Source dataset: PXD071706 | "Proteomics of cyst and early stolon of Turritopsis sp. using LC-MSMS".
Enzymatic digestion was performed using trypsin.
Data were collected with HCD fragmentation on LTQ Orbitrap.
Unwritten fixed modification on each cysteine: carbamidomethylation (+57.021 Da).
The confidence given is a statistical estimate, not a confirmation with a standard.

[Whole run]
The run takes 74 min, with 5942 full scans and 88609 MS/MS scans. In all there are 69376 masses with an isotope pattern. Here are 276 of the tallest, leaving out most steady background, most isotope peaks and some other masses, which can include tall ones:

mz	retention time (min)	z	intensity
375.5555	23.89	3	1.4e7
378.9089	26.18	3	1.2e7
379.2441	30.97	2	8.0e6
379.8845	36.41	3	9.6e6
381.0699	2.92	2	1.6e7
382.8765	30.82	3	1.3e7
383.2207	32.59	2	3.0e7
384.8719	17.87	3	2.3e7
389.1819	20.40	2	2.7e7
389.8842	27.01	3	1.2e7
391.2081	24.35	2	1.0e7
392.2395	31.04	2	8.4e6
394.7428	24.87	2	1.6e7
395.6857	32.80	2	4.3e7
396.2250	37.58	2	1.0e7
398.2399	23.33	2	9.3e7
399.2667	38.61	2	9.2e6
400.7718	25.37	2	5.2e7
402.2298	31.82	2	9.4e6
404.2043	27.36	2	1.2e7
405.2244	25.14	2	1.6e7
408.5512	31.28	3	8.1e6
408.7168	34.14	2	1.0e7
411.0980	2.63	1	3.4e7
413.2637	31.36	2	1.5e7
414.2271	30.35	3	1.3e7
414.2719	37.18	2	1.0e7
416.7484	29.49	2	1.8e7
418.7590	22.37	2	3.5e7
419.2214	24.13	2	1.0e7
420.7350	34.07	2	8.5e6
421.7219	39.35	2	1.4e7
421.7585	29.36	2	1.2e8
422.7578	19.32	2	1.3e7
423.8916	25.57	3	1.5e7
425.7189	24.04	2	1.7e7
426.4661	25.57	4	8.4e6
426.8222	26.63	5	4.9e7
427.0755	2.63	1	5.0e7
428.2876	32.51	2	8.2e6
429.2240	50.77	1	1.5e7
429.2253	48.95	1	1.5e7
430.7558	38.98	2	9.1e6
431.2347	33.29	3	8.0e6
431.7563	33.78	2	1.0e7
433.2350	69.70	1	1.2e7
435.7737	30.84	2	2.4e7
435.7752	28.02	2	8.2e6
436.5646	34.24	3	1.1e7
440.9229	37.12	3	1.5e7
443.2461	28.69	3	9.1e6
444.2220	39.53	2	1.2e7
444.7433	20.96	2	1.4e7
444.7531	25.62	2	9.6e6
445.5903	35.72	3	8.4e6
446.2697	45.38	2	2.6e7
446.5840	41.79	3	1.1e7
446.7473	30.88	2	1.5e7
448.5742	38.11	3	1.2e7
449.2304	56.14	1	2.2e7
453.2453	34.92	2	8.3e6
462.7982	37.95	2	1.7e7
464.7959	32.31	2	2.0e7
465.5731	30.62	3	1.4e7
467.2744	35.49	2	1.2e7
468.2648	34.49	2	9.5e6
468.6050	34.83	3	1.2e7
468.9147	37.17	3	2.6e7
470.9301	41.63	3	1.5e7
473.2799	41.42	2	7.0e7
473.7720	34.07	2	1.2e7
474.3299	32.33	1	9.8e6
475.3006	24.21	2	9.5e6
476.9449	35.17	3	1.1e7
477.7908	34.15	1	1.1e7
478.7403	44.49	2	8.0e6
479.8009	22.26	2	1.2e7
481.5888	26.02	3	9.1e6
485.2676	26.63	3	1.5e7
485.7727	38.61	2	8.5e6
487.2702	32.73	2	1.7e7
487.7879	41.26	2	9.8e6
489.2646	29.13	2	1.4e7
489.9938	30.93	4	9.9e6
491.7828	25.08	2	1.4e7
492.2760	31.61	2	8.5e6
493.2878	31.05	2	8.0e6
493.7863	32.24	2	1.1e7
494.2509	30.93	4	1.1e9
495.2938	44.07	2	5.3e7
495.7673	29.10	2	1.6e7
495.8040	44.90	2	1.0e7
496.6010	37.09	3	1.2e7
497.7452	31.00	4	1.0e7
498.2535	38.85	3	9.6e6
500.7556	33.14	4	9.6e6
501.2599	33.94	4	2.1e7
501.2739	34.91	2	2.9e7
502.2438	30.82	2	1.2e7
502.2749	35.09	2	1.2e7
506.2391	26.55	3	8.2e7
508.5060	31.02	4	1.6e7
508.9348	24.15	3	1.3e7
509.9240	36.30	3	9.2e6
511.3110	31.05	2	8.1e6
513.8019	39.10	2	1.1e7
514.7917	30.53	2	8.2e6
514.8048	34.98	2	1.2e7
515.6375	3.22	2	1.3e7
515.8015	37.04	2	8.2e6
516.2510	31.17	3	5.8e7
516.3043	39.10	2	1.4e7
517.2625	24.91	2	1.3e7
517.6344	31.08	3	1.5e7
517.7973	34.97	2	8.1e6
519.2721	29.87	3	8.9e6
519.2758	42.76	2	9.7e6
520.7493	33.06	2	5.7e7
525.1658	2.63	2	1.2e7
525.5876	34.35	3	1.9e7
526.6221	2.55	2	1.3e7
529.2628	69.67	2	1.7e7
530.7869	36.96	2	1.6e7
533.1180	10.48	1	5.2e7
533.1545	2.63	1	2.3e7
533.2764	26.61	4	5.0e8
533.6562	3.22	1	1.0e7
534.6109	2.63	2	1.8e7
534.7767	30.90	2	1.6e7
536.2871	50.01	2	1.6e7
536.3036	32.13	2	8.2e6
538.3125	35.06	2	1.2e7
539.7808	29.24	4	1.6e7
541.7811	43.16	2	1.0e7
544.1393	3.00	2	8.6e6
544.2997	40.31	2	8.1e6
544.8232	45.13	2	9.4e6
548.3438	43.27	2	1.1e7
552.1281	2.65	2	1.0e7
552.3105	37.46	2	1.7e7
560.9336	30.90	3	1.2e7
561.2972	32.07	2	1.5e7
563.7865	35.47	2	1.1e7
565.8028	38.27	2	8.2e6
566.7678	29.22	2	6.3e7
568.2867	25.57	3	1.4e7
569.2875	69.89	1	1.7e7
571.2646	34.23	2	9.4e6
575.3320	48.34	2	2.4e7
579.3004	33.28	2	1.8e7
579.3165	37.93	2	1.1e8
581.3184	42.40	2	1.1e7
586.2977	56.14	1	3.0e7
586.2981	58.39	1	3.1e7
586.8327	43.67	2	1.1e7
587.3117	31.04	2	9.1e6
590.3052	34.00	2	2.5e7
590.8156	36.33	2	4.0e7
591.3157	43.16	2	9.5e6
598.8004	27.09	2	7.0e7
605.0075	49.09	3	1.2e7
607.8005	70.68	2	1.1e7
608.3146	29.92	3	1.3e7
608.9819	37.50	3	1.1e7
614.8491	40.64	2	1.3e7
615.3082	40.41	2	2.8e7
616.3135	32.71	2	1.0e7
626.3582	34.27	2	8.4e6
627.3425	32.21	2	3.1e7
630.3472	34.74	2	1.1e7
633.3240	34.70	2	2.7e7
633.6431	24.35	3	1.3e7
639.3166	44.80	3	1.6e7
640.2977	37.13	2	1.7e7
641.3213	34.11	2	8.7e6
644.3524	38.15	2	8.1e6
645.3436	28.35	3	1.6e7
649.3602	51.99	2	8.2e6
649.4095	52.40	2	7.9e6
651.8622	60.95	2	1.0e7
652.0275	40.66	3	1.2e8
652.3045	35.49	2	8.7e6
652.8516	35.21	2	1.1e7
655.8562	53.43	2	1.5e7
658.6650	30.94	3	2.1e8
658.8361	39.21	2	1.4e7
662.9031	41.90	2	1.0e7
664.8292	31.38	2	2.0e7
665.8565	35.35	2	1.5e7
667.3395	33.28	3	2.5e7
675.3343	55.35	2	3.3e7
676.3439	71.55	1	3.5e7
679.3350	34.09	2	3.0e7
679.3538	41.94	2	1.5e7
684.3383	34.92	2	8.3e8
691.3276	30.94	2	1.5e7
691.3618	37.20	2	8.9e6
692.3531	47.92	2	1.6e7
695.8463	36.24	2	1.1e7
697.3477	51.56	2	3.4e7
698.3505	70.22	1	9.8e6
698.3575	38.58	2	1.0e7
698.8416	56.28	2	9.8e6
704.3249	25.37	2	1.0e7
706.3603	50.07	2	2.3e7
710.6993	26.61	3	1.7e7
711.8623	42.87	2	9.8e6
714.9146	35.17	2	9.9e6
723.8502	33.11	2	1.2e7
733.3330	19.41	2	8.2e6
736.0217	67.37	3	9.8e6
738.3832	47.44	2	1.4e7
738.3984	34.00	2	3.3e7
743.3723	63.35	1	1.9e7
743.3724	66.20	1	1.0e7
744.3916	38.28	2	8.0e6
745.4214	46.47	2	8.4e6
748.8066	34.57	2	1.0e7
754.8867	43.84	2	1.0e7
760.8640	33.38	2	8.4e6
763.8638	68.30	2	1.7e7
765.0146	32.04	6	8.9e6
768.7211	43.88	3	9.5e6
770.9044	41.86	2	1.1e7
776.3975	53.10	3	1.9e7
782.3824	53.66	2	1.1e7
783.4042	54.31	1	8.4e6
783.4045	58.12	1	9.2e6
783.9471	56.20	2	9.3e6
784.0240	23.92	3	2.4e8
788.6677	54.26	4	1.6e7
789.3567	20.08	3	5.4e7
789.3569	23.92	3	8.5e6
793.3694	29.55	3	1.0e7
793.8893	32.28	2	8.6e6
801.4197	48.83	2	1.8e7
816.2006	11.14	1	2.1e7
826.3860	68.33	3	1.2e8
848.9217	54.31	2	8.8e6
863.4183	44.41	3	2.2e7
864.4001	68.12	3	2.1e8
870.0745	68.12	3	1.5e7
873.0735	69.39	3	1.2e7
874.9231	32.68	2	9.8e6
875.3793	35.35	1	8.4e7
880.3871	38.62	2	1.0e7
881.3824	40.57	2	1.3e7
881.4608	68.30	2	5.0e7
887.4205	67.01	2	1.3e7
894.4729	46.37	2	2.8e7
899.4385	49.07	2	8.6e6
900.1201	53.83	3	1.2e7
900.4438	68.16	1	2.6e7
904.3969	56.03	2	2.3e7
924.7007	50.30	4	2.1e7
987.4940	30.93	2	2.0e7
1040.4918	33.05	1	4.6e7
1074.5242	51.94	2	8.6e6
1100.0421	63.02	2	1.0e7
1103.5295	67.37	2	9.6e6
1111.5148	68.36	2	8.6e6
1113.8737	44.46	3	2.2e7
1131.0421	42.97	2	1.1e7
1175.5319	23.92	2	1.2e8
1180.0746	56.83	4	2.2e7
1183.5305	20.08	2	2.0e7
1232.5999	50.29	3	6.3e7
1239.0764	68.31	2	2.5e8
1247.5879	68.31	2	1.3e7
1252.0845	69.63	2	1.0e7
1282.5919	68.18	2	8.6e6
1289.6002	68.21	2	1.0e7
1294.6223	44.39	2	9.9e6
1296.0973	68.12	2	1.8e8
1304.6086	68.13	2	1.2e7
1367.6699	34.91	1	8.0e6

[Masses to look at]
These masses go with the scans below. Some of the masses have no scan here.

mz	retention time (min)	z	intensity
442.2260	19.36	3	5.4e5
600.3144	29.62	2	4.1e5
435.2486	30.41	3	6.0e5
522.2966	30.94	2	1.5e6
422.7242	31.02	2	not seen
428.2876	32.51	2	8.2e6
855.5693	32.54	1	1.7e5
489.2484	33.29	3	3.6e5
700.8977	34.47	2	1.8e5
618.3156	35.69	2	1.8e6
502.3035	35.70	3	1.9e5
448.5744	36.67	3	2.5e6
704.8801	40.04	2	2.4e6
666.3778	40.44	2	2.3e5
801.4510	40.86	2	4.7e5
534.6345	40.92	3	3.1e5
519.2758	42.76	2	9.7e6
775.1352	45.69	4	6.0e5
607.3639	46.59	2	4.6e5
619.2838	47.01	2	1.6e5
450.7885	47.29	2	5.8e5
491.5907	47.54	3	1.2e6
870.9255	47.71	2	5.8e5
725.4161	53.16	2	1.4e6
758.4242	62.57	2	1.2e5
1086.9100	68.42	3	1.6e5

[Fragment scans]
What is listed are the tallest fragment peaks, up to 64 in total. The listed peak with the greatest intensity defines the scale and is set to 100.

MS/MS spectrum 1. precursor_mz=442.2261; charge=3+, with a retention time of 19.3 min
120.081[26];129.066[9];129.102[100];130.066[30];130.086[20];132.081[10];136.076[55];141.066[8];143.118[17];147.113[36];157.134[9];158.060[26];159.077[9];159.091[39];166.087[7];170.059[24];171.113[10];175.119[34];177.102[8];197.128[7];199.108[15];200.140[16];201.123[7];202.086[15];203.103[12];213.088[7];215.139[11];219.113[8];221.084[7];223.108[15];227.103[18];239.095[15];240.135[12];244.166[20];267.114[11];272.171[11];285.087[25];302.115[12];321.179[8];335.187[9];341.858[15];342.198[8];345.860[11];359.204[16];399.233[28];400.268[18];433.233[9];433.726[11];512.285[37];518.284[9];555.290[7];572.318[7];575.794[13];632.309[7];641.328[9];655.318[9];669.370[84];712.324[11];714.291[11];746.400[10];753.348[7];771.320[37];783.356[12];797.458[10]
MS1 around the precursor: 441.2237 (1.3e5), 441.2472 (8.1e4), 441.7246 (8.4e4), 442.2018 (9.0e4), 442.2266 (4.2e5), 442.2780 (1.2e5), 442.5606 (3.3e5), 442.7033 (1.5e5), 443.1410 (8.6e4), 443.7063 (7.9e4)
Match: WN(deam)PEKPGDKPR - 99%
Peak assignments: 669.370 -> y_6+, 159.091 -> imm. W, 512.285 -> y_9++, 175.119 -> y_1+, 399.233 -> y_7++, 285.087 -> b_2-NH3+, 400.268 -> y_3+, 341.858 -> y_9+++, 302.115 -> b_2+, 272.171 -> y_2+, 797.458 -> y_7+, 335.187 -> y_6++, 753.348 -> b_6+, 555.290 -> y_5-NH3+, 572.318 -> y_5+

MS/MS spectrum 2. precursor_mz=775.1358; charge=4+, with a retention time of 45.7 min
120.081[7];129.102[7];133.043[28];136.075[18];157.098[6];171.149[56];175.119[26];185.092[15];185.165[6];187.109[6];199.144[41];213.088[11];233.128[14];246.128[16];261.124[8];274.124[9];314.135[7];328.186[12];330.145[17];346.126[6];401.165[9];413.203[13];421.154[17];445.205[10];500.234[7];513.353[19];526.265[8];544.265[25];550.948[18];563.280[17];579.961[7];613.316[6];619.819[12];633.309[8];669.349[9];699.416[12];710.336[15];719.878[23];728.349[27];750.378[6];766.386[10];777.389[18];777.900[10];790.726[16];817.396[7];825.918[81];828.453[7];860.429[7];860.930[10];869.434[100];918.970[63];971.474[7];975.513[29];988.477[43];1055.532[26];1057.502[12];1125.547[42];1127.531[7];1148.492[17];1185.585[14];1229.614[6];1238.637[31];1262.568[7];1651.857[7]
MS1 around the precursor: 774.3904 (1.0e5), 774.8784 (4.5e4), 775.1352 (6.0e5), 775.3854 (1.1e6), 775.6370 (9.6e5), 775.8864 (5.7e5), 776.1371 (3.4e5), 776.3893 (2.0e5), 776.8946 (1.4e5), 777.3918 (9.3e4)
Match: not identified

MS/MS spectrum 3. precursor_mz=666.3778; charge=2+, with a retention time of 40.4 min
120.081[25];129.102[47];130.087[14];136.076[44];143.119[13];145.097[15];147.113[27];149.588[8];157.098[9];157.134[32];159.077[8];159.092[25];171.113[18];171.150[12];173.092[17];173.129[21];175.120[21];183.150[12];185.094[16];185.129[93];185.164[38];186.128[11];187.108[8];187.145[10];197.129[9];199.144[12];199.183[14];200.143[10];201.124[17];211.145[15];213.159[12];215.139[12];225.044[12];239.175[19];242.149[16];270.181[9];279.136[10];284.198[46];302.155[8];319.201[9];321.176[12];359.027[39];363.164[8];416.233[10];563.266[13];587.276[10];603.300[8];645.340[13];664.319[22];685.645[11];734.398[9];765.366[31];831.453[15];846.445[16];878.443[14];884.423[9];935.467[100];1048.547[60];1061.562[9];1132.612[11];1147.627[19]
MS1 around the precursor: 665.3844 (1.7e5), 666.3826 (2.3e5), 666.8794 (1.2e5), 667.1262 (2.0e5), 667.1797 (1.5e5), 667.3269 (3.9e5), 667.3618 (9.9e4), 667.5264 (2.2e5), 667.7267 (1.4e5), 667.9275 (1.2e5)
Match: IAVIGLTTEDTAK - 99%
Peak assignments: 935.467 -> y_9+, 185.129 -> b_2+, 1048.547 -> y_10+, 129.102 -> y_1-H2O+, 284.198 -> b_3+, 185.164 -> int. VI-CO, 157.134 -> a_2+, 765.366 -> y_7+, 147.113 -> y_1+, 664.319 -> y_6+, 1147.627 -> y_11+, 171.113 -> int. AV, 201.124 -> y_2-NH3+, 173.092 -> int. TA, 145.097 -> int. TA-CO, 878.443 -> y_8+, 130.087 -> y_1-NH3+, 563.266 -> y_5+, 143.119 -> int. AV-CO, 213.159 -> int. VI, 215.139 -> int. LT, 187.145 -> int. LT-CO, 319.201 -> y_3+, 197.129 -> int. LT-H2O, 270.181 -> int. VIG

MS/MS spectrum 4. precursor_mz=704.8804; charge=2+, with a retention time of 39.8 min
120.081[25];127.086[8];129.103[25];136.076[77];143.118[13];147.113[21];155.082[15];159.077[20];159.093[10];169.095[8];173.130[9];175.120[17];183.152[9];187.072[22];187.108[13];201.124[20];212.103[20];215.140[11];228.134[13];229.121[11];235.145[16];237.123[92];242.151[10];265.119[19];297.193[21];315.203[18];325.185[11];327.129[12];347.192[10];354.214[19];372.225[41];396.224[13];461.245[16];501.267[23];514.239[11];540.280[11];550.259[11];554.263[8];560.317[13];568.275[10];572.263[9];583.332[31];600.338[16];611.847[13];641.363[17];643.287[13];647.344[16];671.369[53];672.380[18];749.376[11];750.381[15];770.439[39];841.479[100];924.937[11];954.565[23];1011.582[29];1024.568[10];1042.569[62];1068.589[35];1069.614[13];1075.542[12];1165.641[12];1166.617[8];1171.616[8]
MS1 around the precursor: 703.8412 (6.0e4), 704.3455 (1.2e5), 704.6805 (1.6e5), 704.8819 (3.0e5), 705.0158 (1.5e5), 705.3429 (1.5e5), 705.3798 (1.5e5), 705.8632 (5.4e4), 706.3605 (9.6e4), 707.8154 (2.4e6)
Match: DAGPGGLAVAVEGPAK - 99%
Peak assignments: 841.479 -> y_9+, 671.369 -> y_7+, 372.225 -> y_4+, 770.439 -> y_8+, 583.332 -> y_13++, 1011.582 -> y_11+, 129.103 -> y_1-H2O+, 954.565 -> y_10+, 501.267 -> y_5+, 187.072 -> b_2+, 147.113 -> y_1+, 297.193 -> y_3-H2O+, 159.077 -> a_2+, 212.103 -> int. GPG, 201.124 -> y_2-NH3+, 354.214 -> y_4-H2O+, 315.203 -> y_3+, 600.338 -> y_6+, 155.082 -> int. GP, 228.134 -> int. GGL, 611.847 -> y_14++, 396.224 -> int. PGGLA, 540.280 -> a_7+, 325.185 -> int. PGGL, 550.259 -> b_7-H2O+, 242.151 -> int. GLA, 568.275 -> b_7+, 127.086 -> int. GP-CO

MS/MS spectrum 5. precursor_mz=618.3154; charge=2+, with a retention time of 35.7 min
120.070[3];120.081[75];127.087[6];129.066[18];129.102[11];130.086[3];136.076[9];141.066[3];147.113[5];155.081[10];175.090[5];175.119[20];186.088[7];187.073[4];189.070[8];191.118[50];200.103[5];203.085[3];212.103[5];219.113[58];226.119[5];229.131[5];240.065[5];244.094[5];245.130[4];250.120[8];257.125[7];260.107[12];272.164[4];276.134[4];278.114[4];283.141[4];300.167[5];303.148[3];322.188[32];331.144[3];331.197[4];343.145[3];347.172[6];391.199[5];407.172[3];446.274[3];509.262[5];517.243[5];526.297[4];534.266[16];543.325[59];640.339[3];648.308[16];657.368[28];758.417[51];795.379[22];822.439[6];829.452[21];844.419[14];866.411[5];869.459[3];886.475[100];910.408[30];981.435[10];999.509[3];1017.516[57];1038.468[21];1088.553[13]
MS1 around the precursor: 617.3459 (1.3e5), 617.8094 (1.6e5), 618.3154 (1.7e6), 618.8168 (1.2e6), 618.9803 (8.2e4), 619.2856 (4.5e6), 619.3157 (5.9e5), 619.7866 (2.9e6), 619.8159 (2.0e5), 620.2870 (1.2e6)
Match: FAMGATNPSALR - 99%
Peak assignments: 886.475 -> y_9+, 120.081 -> imm. F, 543.325 -> y_5+, 219.113 -> b_2+, 1017.516 -> y_10+, 758.417 -> y_7+, 191.118 -> a_2+, 657.368 -> y_6+, 829.452 -> y_8+, 175.119 -> y_1+, 129.066 -> int. GA, 1088.553 -> y_11+, 260.107 -> int. AMG, 189.070 -> int. MG, 212.103 -> int. NP, 509.262 -> y_10++, 175.090 -> int. AM-CO, 526.297 -> y_5-NH3+, 331.144 -> int. AMGA, 203.085 -> int. AM, 407.172 -> b_4+, 999.509 -> y_10-H2O+, 640.339 -> y_6-NH3+, 446.274 -> y_4+

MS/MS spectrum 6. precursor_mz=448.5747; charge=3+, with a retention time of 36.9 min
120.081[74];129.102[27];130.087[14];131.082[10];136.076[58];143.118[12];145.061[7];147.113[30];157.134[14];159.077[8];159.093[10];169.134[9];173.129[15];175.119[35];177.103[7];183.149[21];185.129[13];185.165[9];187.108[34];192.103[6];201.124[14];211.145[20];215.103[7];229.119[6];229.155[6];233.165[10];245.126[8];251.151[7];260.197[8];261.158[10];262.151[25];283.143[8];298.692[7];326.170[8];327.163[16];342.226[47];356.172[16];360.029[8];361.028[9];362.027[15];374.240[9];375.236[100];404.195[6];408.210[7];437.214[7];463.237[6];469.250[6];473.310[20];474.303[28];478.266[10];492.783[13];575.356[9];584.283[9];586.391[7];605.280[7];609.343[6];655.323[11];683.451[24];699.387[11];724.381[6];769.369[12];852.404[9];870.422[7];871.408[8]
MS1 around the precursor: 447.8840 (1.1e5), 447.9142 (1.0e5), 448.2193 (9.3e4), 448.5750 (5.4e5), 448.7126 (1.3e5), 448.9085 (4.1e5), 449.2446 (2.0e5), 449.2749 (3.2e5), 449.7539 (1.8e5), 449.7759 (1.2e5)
Match: FAHLDANTVLSR - 99%
Peak assignments: 375.236 -> y_3+, 120.081 -> imm. F, 175.119 -> y_1+, 474.303 -> y_4+, 262.151 -> y_2+, 356.172 -> b_3+, 769.369 -> b_7+, 655.323 -> b_6+, 852.404 -> b_8-H2O+, 584.283 -> b_5+, 575.356 -> y_5+, 245.126 -> y_2-NH3+, 437.214 -> int. AHLD

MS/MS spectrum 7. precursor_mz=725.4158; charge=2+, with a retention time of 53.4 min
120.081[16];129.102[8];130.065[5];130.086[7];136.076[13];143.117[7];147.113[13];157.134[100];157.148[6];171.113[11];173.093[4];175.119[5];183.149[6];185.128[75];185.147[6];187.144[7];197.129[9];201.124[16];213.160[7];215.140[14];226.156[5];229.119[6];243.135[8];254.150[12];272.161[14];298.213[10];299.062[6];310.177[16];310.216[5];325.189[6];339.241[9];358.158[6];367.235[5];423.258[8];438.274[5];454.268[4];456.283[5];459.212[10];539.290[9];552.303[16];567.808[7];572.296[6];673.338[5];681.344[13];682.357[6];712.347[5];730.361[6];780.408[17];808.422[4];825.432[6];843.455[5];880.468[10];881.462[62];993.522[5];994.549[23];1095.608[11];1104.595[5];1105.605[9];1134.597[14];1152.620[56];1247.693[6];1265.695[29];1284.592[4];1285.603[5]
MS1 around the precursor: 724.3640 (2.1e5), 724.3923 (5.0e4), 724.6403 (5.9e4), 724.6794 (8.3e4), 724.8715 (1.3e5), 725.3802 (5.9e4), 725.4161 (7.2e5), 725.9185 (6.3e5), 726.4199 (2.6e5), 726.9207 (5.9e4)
Match: AILGTLTVEEIYK - 99%
Peak assignments: 157.134 -> a_2+, 185.128 -> b_2+, 881.462 -> y_7+, 1152.620 -> y_10+, 1265.695 -> y_11+, 994.549 -> y_8+, 780.408 -> y_6+, 310.177 -> y_2+, 201.124 -> int. TV, 552.303 -> y_4+, 1134.597 -> y_10-H2O+, 215.140 -> int. TL, 272.161 -> int. LGT, 136.076 -> imm. Y, 147.113 -> y_1+, 681.344 -> y_5+, 254.150 -> int. LGT-H2O, 171.113 -> int. LG, 1095.608 -> y_9+, 298.213 -> b_3+, 459.212 -> int. TVEE, 197.129 -> int. TL-H2O, 539.290 -> y_9-H2O++, 423.258 -> y_3+, 129.102 -> y_1-H2O+, 243.135 -> int. EI, 130.086 -> y_1-NH3+, 567.808 -> y_10-H2O++, 187.144 -> int. TL-CO, 143.117 -> int. LG-CO, 1247.693 -> y_11-H2O+, 229.119 -> int. VE, 438.274 -> b_5-H2O+, 456.283 -> b_5+

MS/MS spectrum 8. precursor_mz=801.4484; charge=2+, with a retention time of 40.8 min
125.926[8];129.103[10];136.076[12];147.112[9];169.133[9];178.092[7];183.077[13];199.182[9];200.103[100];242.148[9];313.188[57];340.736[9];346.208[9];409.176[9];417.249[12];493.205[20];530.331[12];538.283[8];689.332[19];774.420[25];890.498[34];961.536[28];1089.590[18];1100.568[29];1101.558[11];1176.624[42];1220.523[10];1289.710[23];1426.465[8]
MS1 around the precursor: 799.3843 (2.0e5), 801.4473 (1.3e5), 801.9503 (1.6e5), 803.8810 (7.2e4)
Match: AQILSQASSSVLAQAK - 99%
Peak assignments: 200.103 -> b_2+, 313.188 -> b_3+, 1176.624 -> y_12+, 890.498 -> y_9+, 961.536 -> y_10+, 1289.710 -> y_13+, 1089.590 -> y_11+, 183.077 -> b_2-NH3+, 417.249 -> y_4+, 530.331 -> y_5+, 129.103 -> y_1-H2O+, 147.112 -> y_1+, 346.208 -> y_3+

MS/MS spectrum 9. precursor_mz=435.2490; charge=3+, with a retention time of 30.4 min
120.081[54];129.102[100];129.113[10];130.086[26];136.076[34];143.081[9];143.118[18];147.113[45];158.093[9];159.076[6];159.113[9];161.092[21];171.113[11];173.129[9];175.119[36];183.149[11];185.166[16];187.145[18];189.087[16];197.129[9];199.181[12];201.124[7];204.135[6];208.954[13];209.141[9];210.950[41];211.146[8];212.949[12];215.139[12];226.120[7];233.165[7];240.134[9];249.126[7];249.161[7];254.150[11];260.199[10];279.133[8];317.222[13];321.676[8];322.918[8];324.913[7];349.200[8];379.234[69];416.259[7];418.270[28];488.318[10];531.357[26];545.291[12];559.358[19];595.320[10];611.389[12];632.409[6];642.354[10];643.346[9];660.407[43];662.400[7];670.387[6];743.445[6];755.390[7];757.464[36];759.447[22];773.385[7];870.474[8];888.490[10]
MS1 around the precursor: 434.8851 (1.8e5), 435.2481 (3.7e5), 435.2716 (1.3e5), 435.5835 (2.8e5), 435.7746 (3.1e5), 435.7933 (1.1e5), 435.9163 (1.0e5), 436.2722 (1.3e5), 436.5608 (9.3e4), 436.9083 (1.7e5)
Match: TSVKEPMLTGIK - 99%
Peak assignments: 129.102 -> y_1-H2O+, 147.113 -> y_1+, 418.270 -> y_4+, 130.086 -> y_1-NH3+, 531.357 -> y_5+, 759.447 -> y_7+, 161.092 -> a_2+, 189.087 -> b_2+, 317.222 -> y_3+, 545.291 -> b_5+, 642.354 -> b_6+, 888.490 -> y_8+, 260.199 -> y_2+, 159.113 -> y_3++, 321.676 -> b_6++, 870.474 -> y_8-H2O+, 662.400 -> y_6+, 773.385 -> b_7+, 755.390 -> b_7-H2O+, 201.124 -> y_4-NH3++

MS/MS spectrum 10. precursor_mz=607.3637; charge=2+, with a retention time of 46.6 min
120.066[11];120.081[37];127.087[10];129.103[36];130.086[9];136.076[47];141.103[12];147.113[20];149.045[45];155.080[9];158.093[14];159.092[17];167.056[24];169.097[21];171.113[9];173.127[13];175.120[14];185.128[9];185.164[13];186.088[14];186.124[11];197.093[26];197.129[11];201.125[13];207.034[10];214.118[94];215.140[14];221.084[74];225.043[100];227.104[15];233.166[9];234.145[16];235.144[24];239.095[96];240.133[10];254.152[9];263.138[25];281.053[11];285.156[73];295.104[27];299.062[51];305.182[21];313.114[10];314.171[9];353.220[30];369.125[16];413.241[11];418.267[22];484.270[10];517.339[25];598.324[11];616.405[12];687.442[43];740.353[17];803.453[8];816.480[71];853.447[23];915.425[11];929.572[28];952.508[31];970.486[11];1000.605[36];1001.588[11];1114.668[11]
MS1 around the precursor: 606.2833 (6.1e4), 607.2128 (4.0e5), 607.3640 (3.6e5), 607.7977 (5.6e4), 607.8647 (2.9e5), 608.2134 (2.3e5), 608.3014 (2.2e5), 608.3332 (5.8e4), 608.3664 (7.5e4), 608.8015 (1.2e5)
Match: VNALEAVVLASK - 75%; or VNALEAVVIASK - 20%
Peak assignments, taking the likeliest candidate: 214.118 -> b_2+, 285.156 -> b_3+, 816.480 -> y_8+, 687.442 -> y_7+, 129.103 -> y_1-H2O+, 1000.605 -> y_10+, 929.572 -> y_9+, 197.093 -> b_2-NH3+, 517.339 -> y_5+, 418.267 -> y_4+, 305.182 -> y_3+, 147.113 -> y_1+, 234.145 -> y_2+, 616.405 -> y_6+, 186.124 -> a_2+, 598.324 -> b_6+, 413.241 -> int. LEAV, 314.171 -> int. ALE, 130.086 -> y_1-NH3+

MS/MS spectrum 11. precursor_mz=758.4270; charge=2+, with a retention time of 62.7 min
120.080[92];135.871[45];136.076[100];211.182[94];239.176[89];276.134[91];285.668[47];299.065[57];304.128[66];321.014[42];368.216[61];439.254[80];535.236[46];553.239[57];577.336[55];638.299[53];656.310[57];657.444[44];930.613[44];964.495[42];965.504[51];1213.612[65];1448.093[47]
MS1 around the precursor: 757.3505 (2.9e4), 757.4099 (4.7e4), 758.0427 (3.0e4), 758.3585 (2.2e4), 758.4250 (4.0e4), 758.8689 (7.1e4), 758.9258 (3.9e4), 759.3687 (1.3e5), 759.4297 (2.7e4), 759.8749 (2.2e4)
Match: (+26)-VLEALTGQTPVFSK - 40%
Peak assignments: 211.182 -> a_2+, 120.080 -> imm. F, 239.176 -> b_2+, 439.254 -> b_4+, 368.216 -> b_3+, 577.336 -> y_5+, 965.504 -> y_9+ 13C, 964.495 -> y_9+

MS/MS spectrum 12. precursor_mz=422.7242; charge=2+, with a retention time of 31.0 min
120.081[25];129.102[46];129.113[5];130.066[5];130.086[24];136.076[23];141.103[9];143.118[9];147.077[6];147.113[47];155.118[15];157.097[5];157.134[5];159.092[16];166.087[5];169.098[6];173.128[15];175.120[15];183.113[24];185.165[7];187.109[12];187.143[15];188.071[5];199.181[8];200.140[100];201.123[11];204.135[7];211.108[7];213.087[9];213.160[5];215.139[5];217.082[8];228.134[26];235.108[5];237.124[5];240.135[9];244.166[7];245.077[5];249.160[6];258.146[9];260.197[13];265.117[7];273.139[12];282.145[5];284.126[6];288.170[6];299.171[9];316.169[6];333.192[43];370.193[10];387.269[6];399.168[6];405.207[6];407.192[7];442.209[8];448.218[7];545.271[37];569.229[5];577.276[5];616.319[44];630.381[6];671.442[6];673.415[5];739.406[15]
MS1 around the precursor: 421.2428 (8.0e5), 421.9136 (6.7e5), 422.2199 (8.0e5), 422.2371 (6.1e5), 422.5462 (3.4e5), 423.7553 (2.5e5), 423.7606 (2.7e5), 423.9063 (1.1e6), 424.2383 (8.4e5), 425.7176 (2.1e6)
Match: NLAPDWK via the M+1 peak - 98%
Peak assignments: 200.140 -> a_2+, 147.113 -> y_1+, 129.102 -> y_1-H2O+, 333.192 -> y_2+, 545.271 -> y_4+, 228.134 -> b_2+, 130.086 -> y_1-NH3+, 159.092 -> imm. W, 273.139 -> y_4++, 213.087 -> int. PD, 299.171 -> b_3+, 141.103 -> int. AP-CO, 211.108 -> b_2-NH3+, 448.218 -> y_3+, 399.168 -> int. PDW, 284.126 -> int. APD, 316.169 -> y_2-NH3+, 169.098 -> int. AP, 282.145 -> b_3-NH3+

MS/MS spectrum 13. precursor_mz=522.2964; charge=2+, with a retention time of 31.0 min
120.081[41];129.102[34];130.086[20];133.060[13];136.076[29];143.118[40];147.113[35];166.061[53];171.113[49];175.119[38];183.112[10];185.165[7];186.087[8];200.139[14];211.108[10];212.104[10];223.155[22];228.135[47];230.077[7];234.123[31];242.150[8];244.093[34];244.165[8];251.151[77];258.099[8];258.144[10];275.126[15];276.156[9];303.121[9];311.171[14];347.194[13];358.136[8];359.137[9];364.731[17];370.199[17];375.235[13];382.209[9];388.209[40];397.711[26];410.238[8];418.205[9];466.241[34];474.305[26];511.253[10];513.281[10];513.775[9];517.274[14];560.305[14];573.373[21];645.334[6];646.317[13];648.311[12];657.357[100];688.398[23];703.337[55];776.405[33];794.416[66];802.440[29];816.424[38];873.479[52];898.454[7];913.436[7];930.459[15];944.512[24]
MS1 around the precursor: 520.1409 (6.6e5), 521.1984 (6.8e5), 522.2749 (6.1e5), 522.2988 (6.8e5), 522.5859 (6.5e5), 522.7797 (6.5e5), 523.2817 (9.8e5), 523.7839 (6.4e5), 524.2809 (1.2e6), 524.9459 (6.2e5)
Match: VAANDVVSIR - 99%
Peak assignments: 873.479 -> y_8+, 171.113 -> b_2+, 143.118 -> a_2+, 175.119 -> y_1+, 802.440 -> y_7+, 474.305 -> y_4+, 944.512 -> y_9+, 688.398 -> y_6+, 573.373 -> y_5+, 375.235 -> y_3+, 242.150 -> b_3+

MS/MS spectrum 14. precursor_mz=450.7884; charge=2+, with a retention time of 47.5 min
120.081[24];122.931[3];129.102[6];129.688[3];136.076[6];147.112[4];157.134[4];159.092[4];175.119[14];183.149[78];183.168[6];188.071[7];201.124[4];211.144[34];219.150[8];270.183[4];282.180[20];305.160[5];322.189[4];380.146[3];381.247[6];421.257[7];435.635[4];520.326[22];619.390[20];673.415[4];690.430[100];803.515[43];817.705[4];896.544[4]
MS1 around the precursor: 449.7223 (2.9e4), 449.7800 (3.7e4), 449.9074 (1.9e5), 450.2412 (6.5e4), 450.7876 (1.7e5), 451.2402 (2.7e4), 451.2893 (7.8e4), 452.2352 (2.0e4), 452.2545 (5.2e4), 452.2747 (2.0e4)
Match: PLAVVVFR - 99%
Peak assignments: 690.430 -> y_6+, 183.149 -> a_2+, 803.515 -> y_7+, 211.144 -> b_2+, 120.081 -> imm. F, 520.326 -> y_4+, 619.390 -> y_5+, 282.180 -> b_3+, 175.119 -> y_1+, 421.257 -> y_3+, 381.247 -> b_4+, 305.160 -> y_2-NH3+, 322.189 -> y_2+, 673.415 -> y_6-NH3+, 270.183 -> int. AVV

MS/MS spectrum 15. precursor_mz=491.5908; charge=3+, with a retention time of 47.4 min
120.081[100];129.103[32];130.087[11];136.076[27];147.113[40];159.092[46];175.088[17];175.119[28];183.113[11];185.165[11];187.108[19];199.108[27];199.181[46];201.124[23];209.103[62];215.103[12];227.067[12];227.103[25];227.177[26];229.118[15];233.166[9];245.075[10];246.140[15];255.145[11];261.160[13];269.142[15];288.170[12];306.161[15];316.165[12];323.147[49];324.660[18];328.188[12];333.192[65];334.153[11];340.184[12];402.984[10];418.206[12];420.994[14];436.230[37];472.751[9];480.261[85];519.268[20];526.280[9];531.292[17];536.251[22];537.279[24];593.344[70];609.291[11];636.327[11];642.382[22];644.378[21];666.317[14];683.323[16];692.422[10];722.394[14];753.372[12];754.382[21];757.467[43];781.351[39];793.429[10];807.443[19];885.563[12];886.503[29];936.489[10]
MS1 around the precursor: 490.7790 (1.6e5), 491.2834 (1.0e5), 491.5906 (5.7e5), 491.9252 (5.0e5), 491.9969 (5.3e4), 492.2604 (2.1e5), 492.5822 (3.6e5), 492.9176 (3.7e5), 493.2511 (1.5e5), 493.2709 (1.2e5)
Match: AHNLTEDVIFWK - 99%
Peak assignments: 120.081 -> imm. F, 480.261 -> y_3+, 593.344 -> y_4+, 333.192 -> y_2+, 209.103 -> b_2+, 323.147 -> b_3+, 159.092 -> imm. W, 147.113 -> y_1+, 781.351 -> b_7+, 436.230 -> b_4+, 129.103 -> y_1-H2O+, 537.279 -> b_5+, 519.268 -> y_8++, 807.443 -> y_6+, 187.108 -> int. DV-CO, 324.660 -> b_6-H2O++, 306.161 -> int. FW-CO, 269.142 -> b_5++, 666.317 -> b_6+, 261.160 -> int. IF, 328.188 -> int. DVI, 215.103 -> int. DV, 316.165 -> y_2-NH3+, 227.067 -> int. ED-H2O, 130.087 -> y_1-NH3+, 334.153 -> int. FW, 936.489 -> y_7+, 245.075 -> int. ED, 692.422 -> y_5+, 233.166 -> int. IF-CO

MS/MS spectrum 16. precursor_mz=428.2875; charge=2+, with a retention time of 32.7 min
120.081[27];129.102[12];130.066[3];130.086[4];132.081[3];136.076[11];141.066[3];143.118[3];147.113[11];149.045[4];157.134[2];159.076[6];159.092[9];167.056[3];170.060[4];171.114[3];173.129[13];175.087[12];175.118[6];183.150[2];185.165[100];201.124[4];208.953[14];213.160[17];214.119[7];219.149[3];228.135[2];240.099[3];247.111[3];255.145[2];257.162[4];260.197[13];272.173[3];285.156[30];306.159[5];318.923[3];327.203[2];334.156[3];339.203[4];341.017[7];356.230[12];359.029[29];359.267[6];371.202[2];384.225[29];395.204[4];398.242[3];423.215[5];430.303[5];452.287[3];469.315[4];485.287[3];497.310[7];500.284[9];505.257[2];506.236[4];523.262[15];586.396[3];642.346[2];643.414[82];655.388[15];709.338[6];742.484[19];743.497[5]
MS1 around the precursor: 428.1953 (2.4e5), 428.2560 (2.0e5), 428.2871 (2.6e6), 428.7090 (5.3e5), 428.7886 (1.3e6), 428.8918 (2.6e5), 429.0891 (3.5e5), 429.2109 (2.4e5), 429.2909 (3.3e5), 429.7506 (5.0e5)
Match: LVGGVAVIK - 99%
Peak assignments: 185.165 -> a_2+, 643.414 -> y_7+, 285.156 -> int. GGVA, 742.484 -> y_8+, 213.160 -> b_2+, 260.197 -> y_2+, 129.102 -> y_1-H2O+, 147.113 -> y_1+, 497.310 -> b_6+, 214.119 -> int. VGG, 359.267 -> y_3+, 430.303 -> y_4+, 469.315 -> a_6+, 130.086 -> y_1-NH3+, 586.396 -> y_6+, 143.118 -> int. VA-CO, 171.114 -> int. VA, 228.135 -> int. GVA, 327.203 -> b_4+

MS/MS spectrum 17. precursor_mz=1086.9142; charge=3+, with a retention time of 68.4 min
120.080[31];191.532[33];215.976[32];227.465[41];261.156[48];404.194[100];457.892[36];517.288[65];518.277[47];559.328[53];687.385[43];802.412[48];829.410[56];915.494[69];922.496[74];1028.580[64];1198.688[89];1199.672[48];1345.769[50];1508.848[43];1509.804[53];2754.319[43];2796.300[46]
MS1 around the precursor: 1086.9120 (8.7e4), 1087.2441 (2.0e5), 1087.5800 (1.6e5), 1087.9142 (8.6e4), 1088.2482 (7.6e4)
Match: FQQLPSQPGQTSPLLQYFGILLDQGQLNK - 90%
Peak assignments: 404.194 -> b_3+, 1198.688 -> y_11+, 915.494 -> y_8+, 517.288 -> b_4+, 1028.580 -> y_9+, 829.410 -> b_7+, 559.328 -> y_5+, 1509.804 -> b_14+, 1345.769 -> y_12+, 261.156 -> y_2+, 802.412 -> y_7+, 687.385 -> y_6+, 1508.848 -> y_13+, 120.080 -> imm. F

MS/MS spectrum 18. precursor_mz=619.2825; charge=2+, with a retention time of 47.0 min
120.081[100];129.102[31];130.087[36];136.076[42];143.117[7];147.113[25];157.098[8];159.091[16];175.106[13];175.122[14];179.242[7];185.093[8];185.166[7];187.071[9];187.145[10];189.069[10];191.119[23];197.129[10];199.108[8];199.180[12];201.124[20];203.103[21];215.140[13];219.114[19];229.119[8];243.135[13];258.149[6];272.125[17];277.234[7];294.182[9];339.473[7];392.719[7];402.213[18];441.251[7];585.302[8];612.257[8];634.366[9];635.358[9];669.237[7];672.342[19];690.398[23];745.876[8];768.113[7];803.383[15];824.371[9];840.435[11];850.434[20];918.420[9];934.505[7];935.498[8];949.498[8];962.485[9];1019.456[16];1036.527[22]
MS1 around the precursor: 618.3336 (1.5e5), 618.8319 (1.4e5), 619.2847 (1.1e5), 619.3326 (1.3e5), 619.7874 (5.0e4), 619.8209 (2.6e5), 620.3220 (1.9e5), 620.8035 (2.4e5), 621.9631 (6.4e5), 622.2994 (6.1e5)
Match: FATDMSGSFFK - 99%
Peak assignments: 120.081 -> imm. F, 130.087 -> y_1-NH3+, 129.102 -> y_1-H2O+, 147.113 -> y_1+, 191.119 -> a_2+, 219.114 -> b_2+, 672.342 -> y_6+, 1019.456 -> y_9+, 803.383 -> y_7+, 918.420 -> y_8+, 294.182 -> y_2+, 585.302 -> y_5+, 441.251 -> y_3+

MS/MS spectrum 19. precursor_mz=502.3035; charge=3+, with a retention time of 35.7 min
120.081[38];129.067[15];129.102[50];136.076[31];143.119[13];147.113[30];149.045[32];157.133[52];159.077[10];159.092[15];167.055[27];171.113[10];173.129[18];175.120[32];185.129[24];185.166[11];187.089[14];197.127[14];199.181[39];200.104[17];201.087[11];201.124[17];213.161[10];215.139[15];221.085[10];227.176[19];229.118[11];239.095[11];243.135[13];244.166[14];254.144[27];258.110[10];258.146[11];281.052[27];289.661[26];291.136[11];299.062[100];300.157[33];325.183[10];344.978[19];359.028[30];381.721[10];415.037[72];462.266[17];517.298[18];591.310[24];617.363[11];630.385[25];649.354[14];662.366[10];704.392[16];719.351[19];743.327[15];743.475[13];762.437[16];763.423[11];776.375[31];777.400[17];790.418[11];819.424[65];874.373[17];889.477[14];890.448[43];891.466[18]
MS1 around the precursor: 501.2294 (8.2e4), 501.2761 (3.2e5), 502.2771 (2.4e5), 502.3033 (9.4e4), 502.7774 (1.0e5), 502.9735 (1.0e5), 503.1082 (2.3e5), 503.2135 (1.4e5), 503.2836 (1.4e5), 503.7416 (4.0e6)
Match: RVHNAALILAEGLK - 99%
Peak assignments: 129.102 -> y_1-H2O+, 120.081 -> b_2-NH3++, 147.113 -> y_1+, 254.144 -> b_4++, 289.661 -> b_5++, 630.385 -> y_6+, 517.298 -> y_5+, 762.437 -> b_7+, 649.354 -> b_6+, 743.475 -> y_7+, 381.721 -> b_7++, 325.183 -> b_6++

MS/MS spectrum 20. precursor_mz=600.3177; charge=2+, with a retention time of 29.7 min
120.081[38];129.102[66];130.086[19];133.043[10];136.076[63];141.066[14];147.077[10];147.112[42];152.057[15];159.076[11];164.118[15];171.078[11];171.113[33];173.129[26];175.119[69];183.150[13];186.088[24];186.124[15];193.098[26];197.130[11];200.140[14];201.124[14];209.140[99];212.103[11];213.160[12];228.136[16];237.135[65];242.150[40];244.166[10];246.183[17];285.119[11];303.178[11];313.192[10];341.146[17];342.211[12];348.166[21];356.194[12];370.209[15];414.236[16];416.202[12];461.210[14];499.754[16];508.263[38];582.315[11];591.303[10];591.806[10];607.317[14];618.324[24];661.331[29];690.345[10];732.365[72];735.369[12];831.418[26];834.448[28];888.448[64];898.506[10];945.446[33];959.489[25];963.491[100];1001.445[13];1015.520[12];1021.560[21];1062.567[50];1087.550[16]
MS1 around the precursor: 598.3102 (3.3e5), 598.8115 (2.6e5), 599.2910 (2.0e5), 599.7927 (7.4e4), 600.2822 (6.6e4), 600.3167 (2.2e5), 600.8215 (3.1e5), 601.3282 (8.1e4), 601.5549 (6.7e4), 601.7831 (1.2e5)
Match: no reliable match

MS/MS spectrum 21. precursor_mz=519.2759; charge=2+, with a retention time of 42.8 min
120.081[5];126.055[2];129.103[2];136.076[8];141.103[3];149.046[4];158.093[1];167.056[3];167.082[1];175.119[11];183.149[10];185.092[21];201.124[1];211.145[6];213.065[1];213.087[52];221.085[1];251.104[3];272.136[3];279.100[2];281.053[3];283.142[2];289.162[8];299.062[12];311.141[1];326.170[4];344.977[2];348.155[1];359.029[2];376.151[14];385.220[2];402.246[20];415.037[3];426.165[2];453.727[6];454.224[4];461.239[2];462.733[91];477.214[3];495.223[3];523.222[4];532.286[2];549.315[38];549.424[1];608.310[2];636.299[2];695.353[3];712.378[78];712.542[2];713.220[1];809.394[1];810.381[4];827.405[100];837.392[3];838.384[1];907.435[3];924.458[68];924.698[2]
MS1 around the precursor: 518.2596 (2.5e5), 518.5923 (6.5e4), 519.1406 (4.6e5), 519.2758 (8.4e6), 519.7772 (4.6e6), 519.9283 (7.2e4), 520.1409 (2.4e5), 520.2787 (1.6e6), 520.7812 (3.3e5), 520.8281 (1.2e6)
Match: IPDYFLNR - 99%
Peak assignments: 827.405 -> y_6+, 462.733 -> y_7++, 712.378 -> y_5+, 924.458 -> y_7+, 213.087 -> int. PD, 549.315 -> y_4+, 185.092 -> int. PD-CO, 402.246 -> y_3+, 376.151 -> int. PDY, 175.119 -> y_1+, 183.149 -> a_2+, 289.162 -> y_2+, 136.076 -> imm. Y, 453.727 -> y_7-H2O++, 211.145 -> b_2+, 120.081 -> imm. F, 454.224 -> y_7-NH3++, 523.222 -> int. PDYF, 326.170 -> b_3+, 810.381 -> y_6-NH3+, 251.104 -> int. DY-CO, 272.136 -> y_2-NH3+, 907.435 -> y_7-NH3+, 695.353 -> y_5-NH3+, 636.299 -> b_5+, 385.220 -> y_3-NH3+, 608.310 -> a_5+, 279.100 -> int. DY, 426.165 -> int. DYF, 532.286 -> y_4-NH3+, 283.142 -> int. YF-CO, 158.093 -> y_1-NH3+, 809.394 -> y_6-H2O+, 311.141 -> int. YF

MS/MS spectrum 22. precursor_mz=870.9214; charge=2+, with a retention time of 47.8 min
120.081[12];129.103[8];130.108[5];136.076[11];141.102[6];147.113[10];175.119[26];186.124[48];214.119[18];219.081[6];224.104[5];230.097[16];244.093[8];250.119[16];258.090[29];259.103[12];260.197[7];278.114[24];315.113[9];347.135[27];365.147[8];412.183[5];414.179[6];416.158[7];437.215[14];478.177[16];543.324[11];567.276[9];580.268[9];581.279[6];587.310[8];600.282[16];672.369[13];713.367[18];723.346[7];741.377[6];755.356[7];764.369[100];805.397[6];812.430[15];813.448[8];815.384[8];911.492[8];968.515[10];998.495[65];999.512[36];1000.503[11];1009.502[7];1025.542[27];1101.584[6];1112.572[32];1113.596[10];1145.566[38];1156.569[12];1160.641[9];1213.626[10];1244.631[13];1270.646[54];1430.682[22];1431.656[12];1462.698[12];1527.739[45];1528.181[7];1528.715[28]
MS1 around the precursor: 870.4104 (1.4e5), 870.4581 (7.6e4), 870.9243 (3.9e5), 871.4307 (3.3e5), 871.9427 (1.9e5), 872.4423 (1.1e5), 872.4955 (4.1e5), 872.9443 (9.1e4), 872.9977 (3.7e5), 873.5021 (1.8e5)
Match: NVPCGTSGGVVIYFDR - 99%
Peak assignments: 764.369 -> y_14++, 1270.646 -> y_12+, 186.124 -> a_2+, 1527.739 -> y_14+, 1112.572 -> y_10+, 258.090 -> int. PC, 1025.542 -> y_9+, 175.119 -> y_1+, 1430.682 -> y_13+, 214.119 -> b_2+, 713.367 -> y_5+, 230.097 -> int. PC-CO, 600.282 -> y_4+, 812.430 -> y_6+, 437.215 -> y_3+, 120.081 -> imm. F, 136.076 -> imm. Y, 968.515 -> y_8+, 1213.626 -> y_11+, 315.113 -> int. PCG, 911.492 -> y_7+, 416.158 -> int. PCGT, 755.356 -> y_14-H2O++, 805.397 -> y_15-NH3++, 414.179 -> int. VPCG

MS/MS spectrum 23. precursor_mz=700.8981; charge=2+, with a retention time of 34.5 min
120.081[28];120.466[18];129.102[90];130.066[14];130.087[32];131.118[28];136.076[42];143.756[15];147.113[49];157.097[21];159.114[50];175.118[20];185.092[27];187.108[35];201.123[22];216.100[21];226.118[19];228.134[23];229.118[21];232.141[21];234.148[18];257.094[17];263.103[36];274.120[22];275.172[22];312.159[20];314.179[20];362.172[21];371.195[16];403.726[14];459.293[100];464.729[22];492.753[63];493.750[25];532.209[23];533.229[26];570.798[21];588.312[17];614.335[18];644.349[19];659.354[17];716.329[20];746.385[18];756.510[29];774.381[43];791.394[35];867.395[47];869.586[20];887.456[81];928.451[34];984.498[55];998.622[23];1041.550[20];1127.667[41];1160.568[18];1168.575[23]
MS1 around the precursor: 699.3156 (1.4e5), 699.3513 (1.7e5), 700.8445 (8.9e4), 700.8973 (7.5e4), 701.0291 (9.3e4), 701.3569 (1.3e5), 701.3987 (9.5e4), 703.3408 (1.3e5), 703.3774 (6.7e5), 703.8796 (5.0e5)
Match: ICEEIAIIPSKK - 99%
Peak assignments: 459.293 -> y_4+, 129.102 -> y_1-H2O+, 147.113 -> y_1+, 1127.667 -> y_10+, 130.087 -> y_1-NH3+, 756.510 -> y_7+, 998.622 -> y_9+, 532.209 -> b_4+, 274.120 -> b_2+, 869.586 -> y_8+, 716.329 -> b_6+, 644.349 -> y_11++

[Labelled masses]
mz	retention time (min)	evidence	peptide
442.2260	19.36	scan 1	WN(deam)PEKPGDKPR
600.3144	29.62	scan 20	unknown
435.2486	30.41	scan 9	TSVKEPMLTGIK
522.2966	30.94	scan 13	VAANDVVSIR
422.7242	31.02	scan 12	NLAPDWK via the M+1 peak
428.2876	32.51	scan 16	LVGGVAVIK
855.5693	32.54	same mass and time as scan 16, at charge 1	LVGGVAVIK
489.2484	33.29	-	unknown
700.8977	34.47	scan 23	ICEEIAIIPSKK
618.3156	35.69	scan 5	FAMGATNPSALR
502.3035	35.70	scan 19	RVHNAALILAEGLK
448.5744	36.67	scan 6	FAHLDANTVLSR
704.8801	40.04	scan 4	DAGPGGLAVAVEGPAK
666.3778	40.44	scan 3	IAVIGLTTEDTAK
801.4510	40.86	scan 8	AQILSQASSSVLAQAK
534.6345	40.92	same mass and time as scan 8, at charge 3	AQILSQASSSVLAQAK
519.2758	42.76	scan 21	IPDYFLNR
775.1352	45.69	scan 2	unknown
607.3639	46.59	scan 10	VNALEAVVLASK (I or L uncertain)
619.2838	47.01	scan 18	FATDMSGSFFK
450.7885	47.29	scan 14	PLAVVVFR
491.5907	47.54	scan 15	AHNLTEDVIFWK
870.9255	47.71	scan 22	NVPCGTSGGVVIYFDR
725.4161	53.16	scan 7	AILGTLTVEEIYK
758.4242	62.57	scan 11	(+26)-VLEALTGQTPVFSK (only a guess)
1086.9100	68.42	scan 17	FQQLPSQPGQTSPLLQYFGILLDQGQLNK